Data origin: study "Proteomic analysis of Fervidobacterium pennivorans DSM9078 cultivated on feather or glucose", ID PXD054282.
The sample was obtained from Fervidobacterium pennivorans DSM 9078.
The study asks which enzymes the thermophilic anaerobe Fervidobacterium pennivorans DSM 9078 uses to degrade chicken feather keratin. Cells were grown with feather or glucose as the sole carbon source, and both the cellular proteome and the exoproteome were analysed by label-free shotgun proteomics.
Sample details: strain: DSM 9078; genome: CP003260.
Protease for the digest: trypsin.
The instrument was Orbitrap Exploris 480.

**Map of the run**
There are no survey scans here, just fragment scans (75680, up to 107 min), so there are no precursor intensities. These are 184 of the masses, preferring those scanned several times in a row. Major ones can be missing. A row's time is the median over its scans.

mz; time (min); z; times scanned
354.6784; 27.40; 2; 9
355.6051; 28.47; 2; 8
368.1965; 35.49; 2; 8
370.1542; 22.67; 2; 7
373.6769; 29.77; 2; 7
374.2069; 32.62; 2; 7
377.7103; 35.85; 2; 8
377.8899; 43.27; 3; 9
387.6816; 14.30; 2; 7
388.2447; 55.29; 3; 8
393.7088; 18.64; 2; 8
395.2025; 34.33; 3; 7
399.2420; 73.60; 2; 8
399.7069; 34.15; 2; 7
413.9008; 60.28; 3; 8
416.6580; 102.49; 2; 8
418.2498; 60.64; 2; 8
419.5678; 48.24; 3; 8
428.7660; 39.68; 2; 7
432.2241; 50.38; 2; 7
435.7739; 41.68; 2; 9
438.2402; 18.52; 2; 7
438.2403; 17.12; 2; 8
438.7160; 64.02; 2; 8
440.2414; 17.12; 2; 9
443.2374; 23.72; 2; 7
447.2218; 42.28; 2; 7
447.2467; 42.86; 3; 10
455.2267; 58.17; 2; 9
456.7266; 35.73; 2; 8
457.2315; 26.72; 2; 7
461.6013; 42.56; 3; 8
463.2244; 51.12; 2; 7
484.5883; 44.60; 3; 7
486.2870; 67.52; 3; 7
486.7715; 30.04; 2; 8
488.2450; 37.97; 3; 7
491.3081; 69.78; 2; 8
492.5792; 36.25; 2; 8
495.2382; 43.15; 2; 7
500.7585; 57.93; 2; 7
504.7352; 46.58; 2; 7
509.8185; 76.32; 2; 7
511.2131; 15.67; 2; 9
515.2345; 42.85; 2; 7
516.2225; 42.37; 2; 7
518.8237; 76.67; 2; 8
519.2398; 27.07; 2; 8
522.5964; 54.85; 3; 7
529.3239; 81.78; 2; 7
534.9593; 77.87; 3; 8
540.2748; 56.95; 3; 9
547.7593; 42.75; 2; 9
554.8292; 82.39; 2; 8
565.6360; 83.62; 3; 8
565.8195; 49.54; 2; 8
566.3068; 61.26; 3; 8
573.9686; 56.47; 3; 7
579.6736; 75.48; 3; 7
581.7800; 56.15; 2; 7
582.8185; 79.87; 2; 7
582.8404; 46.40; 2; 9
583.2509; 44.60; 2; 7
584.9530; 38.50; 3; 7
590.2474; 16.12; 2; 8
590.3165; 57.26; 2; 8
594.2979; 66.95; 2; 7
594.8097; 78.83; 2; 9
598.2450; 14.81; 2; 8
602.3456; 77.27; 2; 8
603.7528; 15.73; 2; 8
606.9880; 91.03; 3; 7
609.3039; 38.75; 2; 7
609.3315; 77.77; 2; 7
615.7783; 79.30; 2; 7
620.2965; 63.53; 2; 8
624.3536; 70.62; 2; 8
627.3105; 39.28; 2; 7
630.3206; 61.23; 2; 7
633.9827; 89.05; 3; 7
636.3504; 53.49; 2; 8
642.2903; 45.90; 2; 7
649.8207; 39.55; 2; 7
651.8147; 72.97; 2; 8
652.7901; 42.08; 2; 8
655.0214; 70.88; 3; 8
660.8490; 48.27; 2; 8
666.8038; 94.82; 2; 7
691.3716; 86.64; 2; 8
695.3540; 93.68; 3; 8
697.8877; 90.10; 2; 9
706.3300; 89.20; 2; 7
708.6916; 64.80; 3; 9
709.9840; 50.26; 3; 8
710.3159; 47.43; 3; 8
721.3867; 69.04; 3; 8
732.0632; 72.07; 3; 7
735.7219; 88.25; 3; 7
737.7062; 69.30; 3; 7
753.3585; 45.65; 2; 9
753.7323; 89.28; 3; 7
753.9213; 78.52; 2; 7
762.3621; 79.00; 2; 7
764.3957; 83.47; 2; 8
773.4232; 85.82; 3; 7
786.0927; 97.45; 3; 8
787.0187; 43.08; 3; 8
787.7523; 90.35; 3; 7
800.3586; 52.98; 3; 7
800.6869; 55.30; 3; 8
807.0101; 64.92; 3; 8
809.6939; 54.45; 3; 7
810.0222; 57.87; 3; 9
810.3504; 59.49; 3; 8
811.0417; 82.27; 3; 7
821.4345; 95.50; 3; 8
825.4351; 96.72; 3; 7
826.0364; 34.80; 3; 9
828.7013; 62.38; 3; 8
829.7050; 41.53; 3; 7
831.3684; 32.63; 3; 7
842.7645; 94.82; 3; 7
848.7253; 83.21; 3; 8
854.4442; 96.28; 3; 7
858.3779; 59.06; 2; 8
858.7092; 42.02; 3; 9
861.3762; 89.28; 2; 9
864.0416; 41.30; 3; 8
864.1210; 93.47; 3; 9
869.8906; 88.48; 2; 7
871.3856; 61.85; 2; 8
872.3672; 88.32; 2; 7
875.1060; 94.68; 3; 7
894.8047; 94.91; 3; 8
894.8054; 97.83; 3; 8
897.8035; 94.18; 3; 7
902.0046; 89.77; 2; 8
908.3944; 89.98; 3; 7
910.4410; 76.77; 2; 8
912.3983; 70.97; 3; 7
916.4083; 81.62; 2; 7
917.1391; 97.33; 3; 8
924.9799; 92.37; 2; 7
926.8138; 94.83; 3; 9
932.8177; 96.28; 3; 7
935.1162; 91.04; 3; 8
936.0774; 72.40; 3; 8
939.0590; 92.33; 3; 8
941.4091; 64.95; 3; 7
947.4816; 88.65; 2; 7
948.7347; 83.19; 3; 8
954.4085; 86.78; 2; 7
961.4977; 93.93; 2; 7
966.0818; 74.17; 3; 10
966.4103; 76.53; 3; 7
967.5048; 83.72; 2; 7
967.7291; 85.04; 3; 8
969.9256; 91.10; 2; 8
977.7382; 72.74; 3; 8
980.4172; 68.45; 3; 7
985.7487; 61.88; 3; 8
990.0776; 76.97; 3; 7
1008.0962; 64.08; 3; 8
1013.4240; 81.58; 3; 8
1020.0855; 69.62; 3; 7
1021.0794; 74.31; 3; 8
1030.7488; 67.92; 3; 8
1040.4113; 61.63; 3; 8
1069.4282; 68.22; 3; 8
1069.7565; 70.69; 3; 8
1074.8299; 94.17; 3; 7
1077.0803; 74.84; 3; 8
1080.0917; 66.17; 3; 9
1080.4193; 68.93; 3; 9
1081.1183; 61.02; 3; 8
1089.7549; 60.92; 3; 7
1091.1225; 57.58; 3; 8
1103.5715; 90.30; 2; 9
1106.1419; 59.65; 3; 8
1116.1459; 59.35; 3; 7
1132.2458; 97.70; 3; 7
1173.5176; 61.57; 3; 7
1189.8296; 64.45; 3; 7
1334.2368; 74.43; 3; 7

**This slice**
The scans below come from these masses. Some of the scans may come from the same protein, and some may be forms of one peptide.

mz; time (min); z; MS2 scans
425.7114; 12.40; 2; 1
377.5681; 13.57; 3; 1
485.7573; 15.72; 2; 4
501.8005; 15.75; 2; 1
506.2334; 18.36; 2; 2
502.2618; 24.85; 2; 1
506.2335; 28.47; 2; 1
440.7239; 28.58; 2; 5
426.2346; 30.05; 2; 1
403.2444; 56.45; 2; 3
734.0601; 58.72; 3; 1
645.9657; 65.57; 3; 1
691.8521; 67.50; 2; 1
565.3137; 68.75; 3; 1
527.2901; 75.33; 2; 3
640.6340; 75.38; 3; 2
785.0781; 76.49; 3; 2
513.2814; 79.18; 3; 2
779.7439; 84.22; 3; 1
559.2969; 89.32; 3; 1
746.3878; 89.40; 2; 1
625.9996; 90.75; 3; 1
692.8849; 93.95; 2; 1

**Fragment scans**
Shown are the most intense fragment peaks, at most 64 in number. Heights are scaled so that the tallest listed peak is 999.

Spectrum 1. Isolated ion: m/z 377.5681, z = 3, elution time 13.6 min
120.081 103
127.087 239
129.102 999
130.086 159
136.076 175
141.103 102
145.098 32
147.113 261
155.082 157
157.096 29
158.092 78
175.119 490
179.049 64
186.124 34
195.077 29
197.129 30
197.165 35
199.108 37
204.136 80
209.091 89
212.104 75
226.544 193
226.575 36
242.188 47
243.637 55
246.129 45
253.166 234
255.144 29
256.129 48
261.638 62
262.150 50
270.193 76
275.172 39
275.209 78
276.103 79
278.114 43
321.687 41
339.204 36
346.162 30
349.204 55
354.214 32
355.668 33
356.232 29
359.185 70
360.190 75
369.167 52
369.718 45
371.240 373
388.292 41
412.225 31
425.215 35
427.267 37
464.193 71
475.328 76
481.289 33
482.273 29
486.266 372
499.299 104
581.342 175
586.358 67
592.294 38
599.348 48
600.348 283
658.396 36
Peptide matches:
  KINATQSLKK, 0.90
From: ATP synthase gamma chain (atpG, H9UB86)
Annotation: y1-H2O (129.102), y1 (147.113), y1-NH3 (130.086), y2 (275.209), y4 (475.328), y5-NH3 (586.358), b2 (242.188), y3 (388.292), b4 (427.267), b3-NH3 (339.204), b3 (356.232)

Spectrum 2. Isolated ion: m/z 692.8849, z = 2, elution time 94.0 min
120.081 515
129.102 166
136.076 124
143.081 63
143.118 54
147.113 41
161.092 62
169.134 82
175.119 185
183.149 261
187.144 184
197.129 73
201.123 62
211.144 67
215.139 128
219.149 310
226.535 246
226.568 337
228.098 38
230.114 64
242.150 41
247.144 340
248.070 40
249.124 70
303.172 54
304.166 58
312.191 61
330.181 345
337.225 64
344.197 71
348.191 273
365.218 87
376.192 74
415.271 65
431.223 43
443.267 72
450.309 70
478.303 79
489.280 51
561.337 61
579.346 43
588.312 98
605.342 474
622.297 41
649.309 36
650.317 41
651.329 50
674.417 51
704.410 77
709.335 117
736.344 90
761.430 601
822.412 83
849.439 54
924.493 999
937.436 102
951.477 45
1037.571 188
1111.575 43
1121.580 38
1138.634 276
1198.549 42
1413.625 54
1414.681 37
Peptide matches:
  VFTIYGVPVSFR, 0.99
From: Diguanylate cyclase (GGDEF) domain-containing protein (Ferpe_1355, H9UD39)
Annotation: y8 (924.493), y7 (761.430), F immonium (120.081), y5 (605.342), b3-H2O (330.181), b2 (247.144), a2 (219.149), y10 (1138.634), b3 (348.191), y9 (1037.571), y1 (175.119), internal-TI-CO (187.144), internal-TI (215.139), Y immonium (136.076), y5-NH3 (588.312), internal-VP-CO (169.134), y6 (704.410), internal-VP (197.129), b4-H2O (443.267), y6-NH3++ (344.197), internal-FT (249.124)

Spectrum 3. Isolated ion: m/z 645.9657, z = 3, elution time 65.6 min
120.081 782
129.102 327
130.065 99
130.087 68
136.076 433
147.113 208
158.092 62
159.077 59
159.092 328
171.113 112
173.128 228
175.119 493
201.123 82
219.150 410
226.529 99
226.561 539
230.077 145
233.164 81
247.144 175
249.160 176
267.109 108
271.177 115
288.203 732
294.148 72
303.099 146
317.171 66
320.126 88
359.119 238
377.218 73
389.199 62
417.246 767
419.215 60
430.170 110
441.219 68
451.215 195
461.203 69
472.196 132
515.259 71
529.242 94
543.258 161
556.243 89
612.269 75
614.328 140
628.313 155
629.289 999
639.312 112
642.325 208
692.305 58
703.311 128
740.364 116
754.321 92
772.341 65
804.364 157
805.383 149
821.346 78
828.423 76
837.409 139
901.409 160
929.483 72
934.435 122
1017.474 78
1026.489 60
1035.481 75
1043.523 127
Peptide matches:
  IYEHVYETPTFDFM(ox)K, 0.99
From: ATP synthase gamma chain (atpG, H9UB86)
Annotation: F immonium (120.081), Y immonium (136.076), y1-H2O (129.102), y1 (147.113), b5 (642.325), y7++ (451.215), a2 (249.160), b4 (543.258), y7 (901.409), y6 (804.364), b6 (805.383), a5 (614.328), y5 (703.311), b7 (934.435), y6-CH4SO (740.364), y5-CH4SO (639.312), internal-YEH (430.170), internal-YEHV (529.242), y4 (556.243), b8-H2O (1017.474), b8 (1035.481), y3-CH4SO (377.218), y2 (294.148), a4 (515.259), internal-PTFD (461.203), y1-NH3 (130.087), y3 (441.219)

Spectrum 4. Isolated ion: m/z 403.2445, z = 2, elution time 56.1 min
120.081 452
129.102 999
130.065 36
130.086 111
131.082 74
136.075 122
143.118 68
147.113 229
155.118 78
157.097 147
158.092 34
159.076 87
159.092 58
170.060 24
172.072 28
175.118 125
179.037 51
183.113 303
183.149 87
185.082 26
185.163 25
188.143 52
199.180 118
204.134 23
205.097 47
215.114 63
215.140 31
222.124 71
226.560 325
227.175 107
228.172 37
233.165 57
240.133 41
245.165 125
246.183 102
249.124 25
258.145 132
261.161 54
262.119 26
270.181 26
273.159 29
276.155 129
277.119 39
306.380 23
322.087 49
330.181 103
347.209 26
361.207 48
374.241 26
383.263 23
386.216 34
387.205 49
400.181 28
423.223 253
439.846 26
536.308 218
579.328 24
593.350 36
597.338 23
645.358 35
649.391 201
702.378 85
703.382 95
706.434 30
Peptide matches:
  GVILFEK, 0.99
From: Diguanylate cyclase (GGDEF) domain-containing protein (Ferpe_1355, H9UD39)
Annotation: a2 (129.102), F immonium (120.081), y3 (423.223), y1 (147.113), y4 (536.308), y5 (649.391), b2 (157.097), y2-H2O (258.145), y2 (276.155), internal-IL-CO (199.180), y1-NH3 (130.086), internal-IL (227.175), internal-LF-CO (233.165), internal-LF (261.161), internal-FE (277.119), b3 (270.181), internal-ILF (374.241), internal-FE-CO (249.124), b4 (383.263)

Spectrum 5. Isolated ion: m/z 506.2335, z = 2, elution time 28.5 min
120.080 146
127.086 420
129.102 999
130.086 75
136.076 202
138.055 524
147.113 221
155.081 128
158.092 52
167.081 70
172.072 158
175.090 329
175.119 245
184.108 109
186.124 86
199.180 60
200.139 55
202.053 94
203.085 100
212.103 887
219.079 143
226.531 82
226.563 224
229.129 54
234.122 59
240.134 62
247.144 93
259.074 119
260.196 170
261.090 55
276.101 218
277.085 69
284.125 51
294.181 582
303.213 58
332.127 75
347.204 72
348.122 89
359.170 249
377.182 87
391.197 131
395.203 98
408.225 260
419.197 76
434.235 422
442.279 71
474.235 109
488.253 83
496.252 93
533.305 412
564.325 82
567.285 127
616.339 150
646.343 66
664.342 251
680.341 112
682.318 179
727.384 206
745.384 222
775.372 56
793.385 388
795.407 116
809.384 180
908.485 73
Peptide matches:
  AM(ox)EMVSTAR, 0.99
From: ATP synthase gamma chain (atpG, H9UB86)
Annotation: y4 (434.235), y5 (533.305), y7 (793.385), y6 (664.342), y1 (175.119), b2 (219.079), b2-CH4SO (155.081), parent-CH4SO++ (474.235), b3 (348.122), y3 (347.204), y7-H2O (775.372), y2-NH3 (229.129), y1-NH3 (158.092), b3-CH4SO (284.125)

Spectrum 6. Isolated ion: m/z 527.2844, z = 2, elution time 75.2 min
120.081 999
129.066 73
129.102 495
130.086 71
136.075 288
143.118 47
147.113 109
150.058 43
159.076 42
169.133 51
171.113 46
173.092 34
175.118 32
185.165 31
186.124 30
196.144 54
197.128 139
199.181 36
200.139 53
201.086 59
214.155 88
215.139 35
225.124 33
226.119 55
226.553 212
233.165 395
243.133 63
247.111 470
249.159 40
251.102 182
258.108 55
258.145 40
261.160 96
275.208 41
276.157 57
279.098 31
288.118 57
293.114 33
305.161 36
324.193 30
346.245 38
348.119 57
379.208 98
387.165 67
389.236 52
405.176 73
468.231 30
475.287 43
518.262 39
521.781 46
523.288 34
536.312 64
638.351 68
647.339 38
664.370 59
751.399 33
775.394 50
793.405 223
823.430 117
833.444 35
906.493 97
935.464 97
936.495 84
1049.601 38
Peptide matches:
  FLEQFLEK, 0.99
From: Diguanylate cyclase (GGDEF) domain-containing protein (Ferpe_1355, H9UD39)
Annotation: F immonium (120.081), y1-H2O (129.102), a2 (233.165), y6 (793.405), y1 (147.113), y7 (906.493), b2 (261.160), internal-EQF (405.176), y1-NH3 (130.086), internal-EQF-H2O (387.165), y4 (536.312), y5 (664.370), y2 (276.157), y3 (389.236), y6-H2O (775.394), y2-H2O (258.145), b4 (518.262), y5-NH3 (647.339)

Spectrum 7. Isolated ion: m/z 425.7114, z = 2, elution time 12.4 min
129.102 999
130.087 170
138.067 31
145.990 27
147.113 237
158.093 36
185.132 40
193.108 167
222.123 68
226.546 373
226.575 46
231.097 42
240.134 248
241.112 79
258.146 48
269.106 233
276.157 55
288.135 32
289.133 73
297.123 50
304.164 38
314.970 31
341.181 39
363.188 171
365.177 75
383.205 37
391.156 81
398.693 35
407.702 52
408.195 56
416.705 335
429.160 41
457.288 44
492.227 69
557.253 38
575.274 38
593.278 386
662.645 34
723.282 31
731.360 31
Peptide matches:
  EKTESEK, 0.99
From: Diguanylate cyclase (GGDEF) domain-containing protein (Ferpe_1355, H9UD39)
Annotation: y1-H2O (129.102), y5 (593.278), parent-H2O++ (416.705), b2-H2O (240.134), y1 (147.113), y3 (363.188), y1-NH3 (130.087), y4 (492.227), y2 (276.157), b2 (258.146), b3-H2O (341.181), b5-H2O (557.253), b5 (575.274), b5++ (288.135)

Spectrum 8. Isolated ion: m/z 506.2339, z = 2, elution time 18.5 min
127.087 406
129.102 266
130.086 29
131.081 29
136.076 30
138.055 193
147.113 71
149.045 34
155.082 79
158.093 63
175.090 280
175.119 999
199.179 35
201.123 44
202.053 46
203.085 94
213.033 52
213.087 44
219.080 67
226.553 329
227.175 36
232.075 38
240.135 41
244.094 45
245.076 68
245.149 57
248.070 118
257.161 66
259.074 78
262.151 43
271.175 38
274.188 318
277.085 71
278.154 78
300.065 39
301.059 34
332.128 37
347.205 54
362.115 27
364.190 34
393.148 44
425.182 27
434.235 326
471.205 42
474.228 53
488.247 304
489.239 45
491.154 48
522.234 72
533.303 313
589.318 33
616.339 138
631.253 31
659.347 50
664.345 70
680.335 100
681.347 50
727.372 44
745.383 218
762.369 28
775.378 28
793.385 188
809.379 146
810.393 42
The same precursor as scan 5, but 10 min earlier. Shared peaks include scan 5's b2, y1, y3, y4, y5, y6 and y7.
Peptide matches:
  AM(ox)EMVSTAR, 0.85
  AMEM(ox)VSTAR, 0.10
Too few site-determining ions to place the modification firmly.
From: ATP synthase gamma chain (atpG, H9UB86)
Annotation for the first candidate: y1 (175.119), y4 (434.235), y5 (533.303), y7 (793.385), b2-CH4SO (155.082), y6 (664.345), b2 (219.080), y1-NH3 (158.093), y3 (347.205), y7-H2O (775.378)

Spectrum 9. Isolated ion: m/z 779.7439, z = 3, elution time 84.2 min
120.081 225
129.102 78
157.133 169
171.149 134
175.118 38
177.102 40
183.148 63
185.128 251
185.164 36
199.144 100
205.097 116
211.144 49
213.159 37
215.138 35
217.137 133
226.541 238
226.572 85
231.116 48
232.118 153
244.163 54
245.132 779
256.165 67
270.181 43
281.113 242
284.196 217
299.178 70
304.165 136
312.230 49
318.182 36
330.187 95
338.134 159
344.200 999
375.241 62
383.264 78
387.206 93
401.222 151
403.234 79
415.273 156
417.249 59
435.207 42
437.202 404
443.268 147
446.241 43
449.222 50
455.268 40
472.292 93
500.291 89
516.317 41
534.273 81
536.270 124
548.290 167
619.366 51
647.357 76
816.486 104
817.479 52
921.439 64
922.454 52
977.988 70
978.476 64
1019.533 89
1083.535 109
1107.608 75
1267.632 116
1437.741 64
Peptide matches:
  ALVVIGTDMGLC(cam)GSFPTEITKK, 0.90
From: ATP synthase gamma chain (atpG, H9UB86)
Annotation: b2 (185.128), F immonium (120.081), b3 (284.196), a2 (157.133), y11 (1267.632), y7 (816.486), y1-H2O (129.102), b4 (383.264), y10 (1107.608), y18++ (977.988), y13 (1437.741), y17++ (921.439)

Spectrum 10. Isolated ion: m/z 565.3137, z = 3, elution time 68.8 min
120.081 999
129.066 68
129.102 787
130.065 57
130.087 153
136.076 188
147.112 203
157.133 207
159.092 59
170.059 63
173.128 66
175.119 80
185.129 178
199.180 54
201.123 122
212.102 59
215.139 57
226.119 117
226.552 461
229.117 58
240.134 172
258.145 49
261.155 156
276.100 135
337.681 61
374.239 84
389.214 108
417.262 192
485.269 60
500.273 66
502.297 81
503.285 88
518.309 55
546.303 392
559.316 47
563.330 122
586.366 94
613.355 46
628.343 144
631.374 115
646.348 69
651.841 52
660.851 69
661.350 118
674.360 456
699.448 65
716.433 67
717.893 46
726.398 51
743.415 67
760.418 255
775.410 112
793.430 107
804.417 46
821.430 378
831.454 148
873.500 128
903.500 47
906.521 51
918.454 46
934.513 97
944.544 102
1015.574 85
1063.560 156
Peptide matches:
  RFLEQFLEKELNK, 0.99
From: Diguanylate cyclase (GGDEF) domain-containing protein (Ferpe_1355, H9UD39)
Annotation: F immonium (120.081), y1-H2O (129.102), b5 (674.360), b4 (546.303), b6 (821.430), y6 (760.418), y1 (147.112), b3 (417.262), internal-EK-H2O (240.134), b8 (1063.560), y2 (261.155), y1-NH3 (130.087), y7 (873.500), y5 (631.374), a6 (793.430), b7 (934.513), y4 (503.285), y3 (374.239), b10++ (660.851), internal-LEKE (500.273), b5++ (337.681), y4-H2O (485.269), a4 (518.309), b10-H2O++ (651.841), a7 (906.521), internal-EK (258.145), parent-H2O+++ (559.316)

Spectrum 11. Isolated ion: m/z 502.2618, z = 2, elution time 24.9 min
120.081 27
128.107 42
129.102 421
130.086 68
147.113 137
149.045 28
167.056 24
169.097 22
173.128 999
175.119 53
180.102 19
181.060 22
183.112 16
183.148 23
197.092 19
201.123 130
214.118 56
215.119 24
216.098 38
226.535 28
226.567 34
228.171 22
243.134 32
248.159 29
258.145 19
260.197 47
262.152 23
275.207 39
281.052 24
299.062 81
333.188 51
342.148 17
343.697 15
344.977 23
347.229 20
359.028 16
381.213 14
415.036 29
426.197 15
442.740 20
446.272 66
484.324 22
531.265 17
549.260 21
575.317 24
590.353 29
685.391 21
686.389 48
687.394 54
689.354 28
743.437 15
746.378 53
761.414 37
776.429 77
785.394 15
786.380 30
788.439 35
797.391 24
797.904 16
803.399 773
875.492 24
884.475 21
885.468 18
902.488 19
Peptide matches:
  SIGGNELASR, 0.99
From: Monosaccharide ABC transporter membrane protein, CUT2 family (Ferpe_0155, H9U9W5)
Annotation: a2 (173.128), y8 (803.399), b2 (201.123), y4 (446.272), y7 (746.378), y1 (175.119), y3 (333.188), internal-EL (243.134), y8-NH3 (786.380), y6 (689.354), y5 (575.317), y2 (262.152), b3 (258.145), b2-H2O (183.112), y8-H2O (785.394)

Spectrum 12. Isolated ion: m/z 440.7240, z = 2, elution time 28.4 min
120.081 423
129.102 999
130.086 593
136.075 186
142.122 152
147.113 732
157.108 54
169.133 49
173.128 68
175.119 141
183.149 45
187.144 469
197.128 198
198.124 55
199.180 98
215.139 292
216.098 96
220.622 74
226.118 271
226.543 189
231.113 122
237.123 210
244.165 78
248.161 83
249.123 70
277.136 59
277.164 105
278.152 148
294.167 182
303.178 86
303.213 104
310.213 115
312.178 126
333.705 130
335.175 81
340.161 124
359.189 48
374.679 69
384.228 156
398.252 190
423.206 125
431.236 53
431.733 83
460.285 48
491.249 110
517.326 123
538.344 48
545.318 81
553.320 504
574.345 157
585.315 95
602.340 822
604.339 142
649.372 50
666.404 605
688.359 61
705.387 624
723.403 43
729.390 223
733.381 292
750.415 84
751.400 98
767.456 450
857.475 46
Peptide matches:
  EFLNETK, 0.80
From: ATP synthase gamma chain (atpG, H9UB86), if the peptide is right
Annotation: y1-H2O (129.102), y1 (147.113), y1-NH3 (130.086), F immonium (120.081), y6-H2O (733.381), y4-H2O++ (237.123), y5 (604.339), y4 (491.249), y6 (751.400), y2 (248.161), a2 (249.123), y3-H2O (359.189)
Likely co-fragmented peptide: RALGFGMK, 2+, precursor 440.25. Ions: y2 (278.152), y3 (335.175), b4 (398.252), b5 (545.318), b6 (602.340)

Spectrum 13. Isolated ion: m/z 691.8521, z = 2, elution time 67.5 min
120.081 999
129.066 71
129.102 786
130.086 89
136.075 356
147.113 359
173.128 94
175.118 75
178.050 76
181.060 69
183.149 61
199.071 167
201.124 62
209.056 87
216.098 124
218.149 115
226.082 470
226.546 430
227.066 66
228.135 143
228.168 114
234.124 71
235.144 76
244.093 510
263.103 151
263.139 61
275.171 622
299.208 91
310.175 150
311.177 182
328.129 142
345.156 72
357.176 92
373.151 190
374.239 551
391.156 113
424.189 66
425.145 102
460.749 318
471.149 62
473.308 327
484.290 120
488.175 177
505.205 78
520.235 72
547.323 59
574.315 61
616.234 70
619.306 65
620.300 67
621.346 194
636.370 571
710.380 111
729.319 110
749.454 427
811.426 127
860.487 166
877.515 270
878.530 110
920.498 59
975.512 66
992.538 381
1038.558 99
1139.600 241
Peptide matches:
  ENFDQLYVVGAK, 0.99
From: ATP synthase gamma chain (atpG, H9UB86)
Annotation: F immonium (120.081), y1-H2O (129.102), y3 (275.171), y6 (636.370), y4 (374.239), b2 (244.093), b2-H2O (226.082), y7 (749.454), y9 (992.538), y1 (147.113), Y immonium (136.075), y5 (473.308), y8 (877.515), y10 (1139.600), b3-H2O (373.151), b4-H2O (488.175), y8-NH3 (860.487), internal-FD (263.103), y6-NH3++ (310.175), internal-VGA (228.135), a2 (216.098), y2 (218.149), b3 (391.156), b6-H2O (729.319), internal-DQL (357.176), y1-NH3 (130.086), internal-NFDQ (505.205), internal-YV-CO (235.144), internal-DQLY (520.235), internal-GA (129.066), b5-H2O (616.234), b2-NH3 (227.066), y9-NH3 (975.512), y2-NH3 (201.124), internal-YV (263.139)

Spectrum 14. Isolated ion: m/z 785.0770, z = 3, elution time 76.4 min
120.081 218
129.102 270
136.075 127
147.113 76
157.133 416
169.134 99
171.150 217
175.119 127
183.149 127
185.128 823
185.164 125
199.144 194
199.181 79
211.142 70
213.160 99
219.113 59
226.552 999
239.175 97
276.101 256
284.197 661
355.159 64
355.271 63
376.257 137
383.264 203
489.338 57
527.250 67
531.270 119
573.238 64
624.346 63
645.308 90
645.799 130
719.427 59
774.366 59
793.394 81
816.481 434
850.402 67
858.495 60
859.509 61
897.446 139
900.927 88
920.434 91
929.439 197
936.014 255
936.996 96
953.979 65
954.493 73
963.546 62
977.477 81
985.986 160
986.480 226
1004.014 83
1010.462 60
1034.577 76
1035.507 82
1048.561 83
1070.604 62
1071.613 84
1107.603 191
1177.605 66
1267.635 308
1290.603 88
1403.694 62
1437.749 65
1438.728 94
Against scan 9, this peptide measures about 16.00 Da heavier. Shared peaks include scan 9's b2, b3, b4, y7, y10, y11 and y13. Moved by the same mass, divided by the ion's charge: that scan's y17++ to 929.439, y18++ to 985.986.
Peptide matches:
  ALVVIGTDM(ox)GLC(cam)GSFPTEITKK, 0.99
From: ATP synthase gamma chain (atpG, H9UB86)
Annotation: b2 (185.128), b3 (284.197), y7 (816.481), a2 (157.133), y11 (1267.635), y1-H2O (129.102), y18++ isotope (986.480), F immonium (120.081), internal-VV-CO (171.150), b4 (383.264), y17++ (929.439), internal-VV (199.144), y10 (1107.603), y18++ (985.986), y3 (376.257), internal-LV-CO (185.164), internal-LV (213.160), y17-H2O++ (920.434), y16++ (900.927), y19++ (1035.507), y18-NH3++ (977.477), y1 (147.113), y15++ (850.402), y18-CH4SO++ (953.979), y13 (1437.749), a4 (355.271), y8 (963.546), y6 (719.427), y4 (489.338)

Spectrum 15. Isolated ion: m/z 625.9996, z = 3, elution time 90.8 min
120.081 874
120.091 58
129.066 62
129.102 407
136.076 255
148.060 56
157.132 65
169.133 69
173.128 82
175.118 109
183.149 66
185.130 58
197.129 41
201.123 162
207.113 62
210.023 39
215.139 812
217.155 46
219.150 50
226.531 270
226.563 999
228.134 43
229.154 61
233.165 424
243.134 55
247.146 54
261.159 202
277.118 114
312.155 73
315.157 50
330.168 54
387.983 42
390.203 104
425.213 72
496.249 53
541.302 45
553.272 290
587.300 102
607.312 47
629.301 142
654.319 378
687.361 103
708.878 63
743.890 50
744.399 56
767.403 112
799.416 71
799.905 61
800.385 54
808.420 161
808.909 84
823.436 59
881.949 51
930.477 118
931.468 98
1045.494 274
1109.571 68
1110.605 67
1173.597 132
Peptide matches:
  LFELSIKDYLTGAYSR, 0.99
From: Diguanylate cyclase (GGDEF) domain-containing protein (Ferpe_1355, H9UD39)
Annotation: F immonium (120.081), internal-LT (215.139), a2 (233.165), y6 (654.319), y5 (553.272), y9 (1045.494), Y immonium (136.076), b2 (261.159), internal-LS (201.123), y14++ (808.420), y10 (1173.597), y8 (930.477), internal-FE (277.118), y7 (767.403), y1 (175.118), b3 (390.203), y12++ (687.361), y10++ (587.300), internal-LS-CO (173.128), internal-ELS-H2O (312.155), y3 (425.213), b14-NH3++ (799.416), b9 (1109.571), internal-GA (129.066), y14-NH3++ (799.905), internal-EL (243.134), internal-ELS (330.168), y4 (496.249), y15++ (881.949), y13++ (743.890), internal-LT-H2O (197.129)

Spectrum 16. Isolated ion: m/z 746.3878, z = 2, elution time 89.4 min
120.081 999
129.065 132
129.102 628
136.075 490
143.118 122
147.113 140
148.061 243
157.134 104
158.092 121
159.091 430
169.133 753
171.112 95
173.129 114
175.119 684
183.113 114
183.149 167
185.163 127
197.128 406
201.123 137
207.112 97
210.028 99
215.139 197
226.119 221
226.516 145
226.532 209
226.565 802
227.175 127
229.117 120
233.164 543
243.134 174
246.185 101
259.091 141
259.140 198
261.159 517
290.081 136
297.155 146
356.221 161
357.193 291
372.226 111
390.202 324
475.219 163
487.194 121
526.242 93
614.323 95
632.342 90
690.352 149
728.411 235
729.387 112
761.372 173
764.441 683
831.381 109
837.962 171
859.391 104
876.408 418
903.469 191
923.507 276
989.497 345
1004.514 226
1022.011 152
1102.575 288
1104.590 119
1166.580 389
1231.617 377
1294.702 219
Peptide matches:
  FIEILDELNTER, 0.99
From: Diguanylate cyclase (GGDEF) domain-containing protein (Ferpe_1355, H9UD39)
Annotation: F immonium (120.081), y1 (175.119), a2 (233.164), b2 (261.159), y7 (876.408), y10 (1231.617), y8 (989.497), b3 (390.202), y9 (1102.575), y6 (761.372), internal-IEI (356.221), y1-NH3 (158.092), y7-NH3 (859.391), y5-H2O (614.323), y5 (632.342)

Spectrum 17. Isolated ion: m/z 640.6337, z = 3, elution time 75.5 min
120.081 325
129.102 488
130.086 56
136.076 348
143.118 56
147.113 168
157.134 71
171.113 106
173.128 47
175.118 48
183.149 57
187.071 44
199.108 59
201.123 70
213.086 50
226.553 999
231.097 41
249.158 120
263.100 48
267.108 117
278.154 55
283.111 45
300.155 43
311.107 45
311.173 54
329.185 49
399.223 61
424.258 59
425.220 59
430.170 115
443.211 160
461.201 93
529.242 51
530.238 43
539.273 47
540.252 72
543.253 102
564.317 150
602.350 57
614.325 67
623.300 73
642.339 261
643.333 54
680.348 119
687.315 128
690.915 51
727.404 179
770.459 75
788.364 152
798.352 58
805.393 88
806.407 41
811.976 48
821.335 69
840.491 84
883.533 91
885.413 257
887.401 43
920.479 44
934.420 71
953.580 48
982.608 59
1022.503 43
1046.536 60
Against scan 3, the neutral mass is about 16.00 Da lighter. The peaks in common include scan 3's b4, b6, b7 and y1. Shifted by that mass: scan 3's y2 to 278.154, y3 to 425.220, y4 to 540.252, y5 to 687.315, y6 to 788.364.
Peptide matches:
  IYEHVYETPTFDFMK, 0.99
From: ATP synthase gamma chain (atpG, H9UB86)
Annotation: y1-H2O (129.102), Y immonium (136.076), F immonium (120.081), y7 (885.413), y1 (147.113), y7++ (443.211), y6 (788.364), y5 (687.315), a2 (249.158), internal-YEH (430.170), b4 (543.253), internal-PTFD (461.201), b6 (805.393), y4 (540.252), b7 (934.420), y3 (425.220), y1-NH3 (130.086), y2 (278.154), internal-YEHV (529.242), b14++ (887.401), internal-TPT (300.155)

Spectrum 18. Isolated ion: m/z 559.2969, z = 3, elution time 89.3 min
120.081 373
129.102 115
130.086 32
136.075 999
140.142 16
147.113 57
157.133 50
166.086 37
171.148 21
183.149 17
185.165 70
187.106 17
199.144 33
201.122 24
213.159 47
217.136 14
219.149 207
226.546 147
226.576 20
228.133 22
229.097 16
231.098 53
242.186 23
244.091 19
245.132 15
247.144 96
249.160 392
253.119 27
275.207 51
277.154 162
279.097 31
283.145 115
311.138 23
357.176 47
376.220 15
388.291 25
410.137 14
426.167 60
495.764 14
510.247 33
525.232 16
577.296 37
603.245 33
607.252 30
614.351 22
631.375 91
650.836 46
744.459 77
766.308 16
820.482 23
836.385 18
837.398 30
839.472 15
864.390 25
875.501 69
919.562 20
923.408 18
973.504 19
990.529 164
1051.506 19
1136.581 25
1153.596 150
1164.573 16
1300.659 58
Peptide matches:
  YLVFYDMINEIKK, 0.99
From: Diguanylate cyclase (GGDEF) domain-containing protein (Ferpe_1355, H9UD39)
Annotation: Y immonium (136.075), a2 (249.160), F immonium (120.081), internal-VF-CO (219.149), y8 (990.529), b2 (277.154), y9 (1153.596), internal-FY-CO (283.145), y1-H2O (129.102), internal-VF (247.144), y5 (631.375), y6 (744.459), internal-LV-CO (185.165), y7 (875.501), internal-FYD (426.167), y10 (1300.659), y1 (147.113), y2 (275.207), internal-LV (213.159), internal-INE (357.176), y10++ (650.836), y9++ (577.296), y1-NH3 (130.086), internal-YD (279.097), y9-NH3 (1136.581), y3 (388.291), internal-IK (242.186), internal-FY (311.138), y5-NH3 (614.351), internal-IN (228.133), internal-NE (244.091), y8-NH3 (973.504), internal-VFYD (525.232), b3 (376.220), internal-MI (245.132), internal-YDM (410.137), internal-MI-CO (217.136), y8++ (495.764)

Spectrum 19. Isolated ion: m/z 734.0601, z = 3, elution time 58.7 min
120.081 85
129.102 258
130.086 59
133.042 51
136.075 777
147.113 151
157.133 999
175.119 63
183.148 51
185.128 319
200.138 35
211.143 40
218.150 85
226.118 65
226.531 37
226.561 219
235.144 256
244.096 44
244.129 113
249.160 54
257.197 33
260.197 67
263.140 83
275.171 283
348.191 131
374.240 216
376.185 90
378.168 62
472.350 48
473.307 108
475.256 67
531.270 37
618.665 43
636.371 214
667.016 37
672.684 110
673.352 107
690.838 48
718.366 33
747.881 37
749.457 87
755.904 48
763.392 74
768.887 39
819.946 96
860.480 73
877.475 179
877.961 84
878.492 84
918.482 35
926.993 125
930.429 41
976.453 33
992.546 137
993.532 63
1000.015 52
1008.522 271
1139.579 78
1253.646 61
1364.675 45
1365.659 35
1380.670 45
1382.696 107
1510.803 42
Compared with scan 13, this peptide measures about 817.47 Da heavier. Shared peaks include that scan's y1, y2, y3, y4, y5, y6, y7 and y9.
Peptide matches:
  AIYVDKKENFDQLYVVGAK, 0.99
From: ATP synthase gamma chain (atpG, H9UB86)
Annotation: a2 (157.133), Y immonium (136.075), b2 (185.128), y3 (275.171), y17++ (1008.522), y1-H2O (129.102), internal-YV-CO (235.144), y4 (374.240), y6 (636.371), y1 (147.113), y9 (992.546), b3 (348.191), y16++ (926.993), internal-DK (244.129), y17+++ (672.684), y5 (473.307), b6-NH3 (673.352), y12 (1382.696), y14++ (819.946), y7 (749.457), y2 (218.150), F immonium (120.081), internal-YV (263.140), y8-NH3 (860.480), internal-YVD (378.168), y11 (1253.646), y1-NH3 (130.086), y17-NH3++ (1000.015), y13++ (755.904), y12-H2O (1364.675), y13 (1510.803), y2-H2O (200.138), y12-NH3 (1365.659), y16-NH3++ (918.482), internal-KK (257.197)

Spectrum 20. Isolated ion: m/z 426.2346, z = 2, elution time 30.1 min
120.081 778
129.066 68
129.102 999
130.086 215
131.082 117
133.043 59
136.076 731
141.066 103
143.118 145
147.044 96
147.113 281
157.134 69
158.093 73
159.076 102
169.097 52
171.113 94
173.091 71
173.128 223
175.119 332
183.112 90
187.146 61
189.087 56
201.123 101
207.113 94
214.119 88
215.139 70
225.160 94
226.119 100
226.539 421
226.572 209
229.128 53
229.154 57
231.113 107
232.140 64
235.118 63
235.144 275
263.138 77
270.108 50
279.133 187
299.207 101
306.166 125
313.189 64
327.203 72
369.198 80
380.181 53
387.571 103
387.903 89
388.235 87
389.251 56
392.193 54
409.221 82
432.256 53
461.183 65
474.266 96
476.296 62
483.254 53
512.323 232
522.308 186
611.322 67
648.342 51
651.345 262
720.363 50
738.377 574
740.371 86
Peptide matches:
  ISELYAR, 0.95
From: ATP synthase gamma chain (atpG, H9UB86)
Annotation: Y immonium (136.076), y6 (738.377), y1 (175.119), y5 (651.345), a2 (173.128), y4 (522.308), b2 (201.123), b2-H2O (183.112), y3 (409.221), y1-NH3 (158.093), y3-NH3 (392.193), y2-NH3 (229.128), y6-H2O (720.363)

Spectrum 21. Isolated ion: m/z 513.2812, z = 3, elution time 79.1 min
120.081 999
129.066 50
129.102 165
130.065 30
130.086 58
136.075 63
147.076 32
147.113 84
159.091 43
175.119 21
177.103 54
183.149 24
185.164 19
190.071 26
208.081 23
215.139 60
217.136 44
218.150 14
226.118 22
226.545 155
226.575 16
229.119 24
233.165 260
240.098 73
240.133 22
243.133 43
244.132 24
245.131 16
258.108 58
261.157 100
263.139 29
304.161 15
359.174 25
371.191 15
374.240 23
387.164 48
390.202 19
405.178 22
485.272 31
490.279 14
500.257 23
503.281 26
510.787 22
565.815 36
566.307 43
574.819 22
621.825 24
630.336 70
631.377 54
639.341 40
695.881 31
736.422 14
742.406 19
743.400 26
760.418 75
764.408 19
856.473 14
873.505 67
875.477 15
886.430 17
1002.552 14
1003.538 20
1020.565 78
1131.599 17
Relative to scan 10, this peptide measures about 156.10 Da lighter. Recurring here: that scan's y1, y3, y4, y5, y6 and y7. Moved by the same mass: scan 10's b3 to 261.157 (b2 here), b4 to 390.202 (b3 here).
Peptide matches:
  FLEQFLEKELNK, 0.99
From: Diguanylate cyclase (GGDEF) domain-containing protein (Ferpe_1355, H9UD39)
Annotation: F immonium (120.081), a2 (233.165), y1-H2O (129.102), b2 (261.157), y1 (147.113), y8 (1020.565), y6 (760.418), internal-EQ-H2O (240.098), b10-H2O++ (630.336), y7 (873.505), internal-LE-CO (215.139), internal-EQ (258.108), y1-NH3 (130.086), y5 (631.377), internal-EQF-H2O (387.164), internal-LE (243.133), y9-NH3++ (566.307), b10++ (639.341), y9-H2O++ (565.815), y4-H2O (485.272), y11++ (695.881), y4 (503.281), y2-NH3 (244.132), y3 (374.240), internal-EQF (405.178), y8++ (510.787), y9++ (574.819), y8-NH3 (1003.538), y6-H2O (742.406), b3 (390.202), y9-NH3 (1131.599), internal-LEQ (371.191), y7-NH3 (856.473), y8-H2O (1002.552)

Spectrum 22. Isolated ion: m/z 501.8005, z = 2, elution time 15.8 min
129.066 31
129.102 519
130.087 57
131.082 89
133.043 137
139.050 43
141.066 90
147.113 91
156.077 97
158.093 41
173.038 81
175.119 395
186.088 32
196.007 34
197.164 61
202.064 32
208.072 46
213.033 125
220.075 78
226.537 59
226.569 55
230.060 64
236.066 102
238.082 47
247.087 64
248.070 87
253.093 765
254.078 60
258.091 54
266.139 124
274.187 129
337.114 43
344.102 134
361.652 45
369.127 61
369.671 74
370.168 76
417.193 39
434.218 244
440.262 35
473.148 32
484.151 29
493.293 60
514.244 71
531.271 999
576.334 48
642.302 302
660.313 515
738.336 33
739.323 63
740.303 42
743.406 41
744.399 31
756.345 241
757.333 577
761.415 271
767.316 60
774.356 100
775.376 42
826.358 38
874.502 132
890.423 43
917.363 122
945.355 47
Peptide matches:
  KINATQSLK, 0.85
From: ATP synthase gamma chain (atpG, H9UB86)
Annotation: y1-H2O (129.102), y7 (761.415), y8 (874.502), y1 (147.113), parent-NH3++ (493.293), y1-NH3 (130.087), y5 (576.334), b7 (743.406)

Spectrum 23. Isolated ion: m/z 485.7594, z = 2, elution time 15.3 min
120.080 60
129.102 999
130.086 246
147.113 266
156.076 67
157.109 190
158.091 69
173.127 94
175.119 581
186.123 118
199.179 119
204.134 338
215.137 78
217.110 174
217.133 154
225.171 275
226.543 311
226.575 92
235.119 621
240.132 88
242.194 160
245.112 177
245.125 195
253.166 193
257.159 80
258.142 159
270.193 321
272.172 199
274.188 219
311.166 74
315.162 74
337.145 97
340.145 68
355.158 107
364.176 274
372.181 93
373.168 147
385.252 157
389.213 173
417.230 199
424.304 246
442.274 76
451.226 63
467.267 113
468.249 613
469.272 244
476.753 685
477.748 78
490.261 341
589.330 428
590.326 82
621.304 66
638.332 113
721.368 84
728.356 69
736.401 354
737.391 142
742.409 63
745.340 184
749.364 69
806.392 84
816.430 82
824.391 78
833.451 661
Peptide matches:
  HPFVTGQGK, 0.99
From: ATP synthase gamma chain (atpG, H9UB86)
Annotation: y1-H2O (129.102), parent-H2O++ (476.753), y8 (833.451), b2 (235.119), y6 (589.330), y7 (736.401), y5 (490.261), y2 (204.134), b3-H2O (364.176), y1 (147.113), y1-NH3 (130.086), y8++ (417.230), b2-H2O (217.110), y4 (389.213), internal-VTG (258.142), y2-H2O (186.123), internal-VTG-H2O (240.132), b8-H2O (806.392), y8-NH3 (816.430), y3-NH3 (315.162), b7-H2O (749.364), F immonium (120.080)

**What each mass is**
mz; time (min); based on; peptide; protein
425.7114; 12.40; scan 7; EKTESEK; Diguanylate cyclase (GGDEF) domain-containing protein (H9UD39)
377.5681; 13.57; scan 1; KINATQSLKK; atpG
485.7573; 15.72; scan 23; HPFVTGQGK; atpG
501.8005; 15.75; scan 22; KINATQSLK; atpG
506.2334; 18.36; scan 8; AM(ox)EMVSTAR (site uncertain); atpG
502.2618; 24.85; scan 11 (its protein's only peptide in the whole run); SIGGNELASR; Monosaccharide ABC transporter membrane protein, CUT2 family (H9U9W5) (rests on one peptide)
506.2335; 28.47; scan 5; AM(ox)EMVSTAR; atpG
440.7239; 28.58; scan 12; EFLNETK (uncertain); atpG, if the peptide is right
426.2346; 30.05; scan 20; ISELYAR; atpG
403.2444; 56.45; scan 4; GVILFEK; Diguanylate cyclase (GGDEF) domain-containing protein (H9UD39)
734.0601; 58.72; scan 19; AIYVDKKENFDQLYVVGAK; atpG
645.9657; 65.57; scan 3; IYEHVYETPTFDFM(ox)K; atpG
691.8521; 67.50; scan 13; ENFDQLYVVGAK; atpG
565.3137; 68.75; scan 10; RFLEQFLEKELNK; Diguanylate cyclase (GGDEF) domain-containing protein (H9UD39)
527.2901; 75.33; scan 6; FLEQFLEK; Diguanylate cyclase (GGDEF) domain-containing protein (H9UD39)
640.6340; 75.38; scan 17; IYEHVYETPTFDFMK; atpG
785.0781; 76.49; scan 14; ALVVIGTDM(ox)GLC(cam)GSFPTEITKK; atpG
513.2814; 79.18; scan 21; FLEQFLEKELNK; Diguanylate cyclase (GGDEF) domain-containing protein (H9UD39)
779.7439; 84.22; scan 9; ALVVIGTDMGLC(cam)GSFPTEITKK; atpG
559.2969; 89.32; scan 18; YLVFYDMINEIKK; Diguanylate cyclase (GGDEF) domain-containing protein (H9UD39)
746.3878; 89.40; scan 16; FIEILDELNTER; Diguanylate cyclase (GGDEF) domain-containing protein (H9UD39)
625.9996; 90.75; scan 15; LFELSIKDYLTGAYSR; Diguanylate cyclase (GGDEF) domain-containing protein (H9UD39)
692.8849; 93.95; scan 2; VFTIYGVPVSFR; Diguanylate cyclase (GGDEF) domain-containing protein (H9UD39)

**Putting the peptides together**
- Scans 1, 3, 5, 8, 9, 13, 14, 17, 19, 20, 22 and 23: 9 peptides of ATP synthase gamma chain (atpG, H9UB86). These scans cover residues 12-21, 25-33, 64-72, 74-114, 128-142 and 223-229 of its 276 residues. Scan 12 may belong here too.
- Scans 2, 4, 6, 7, 10, 15, 16, 18 and 21: 9 peptides of Diguanylate cyclase (GGDEF) domain-containing protein (Ferpe_1355, H9UD39). These scans cover residues 30-36, 98-110, 278-289, 294-300, 327-338 and 341-369 of its 493 residues.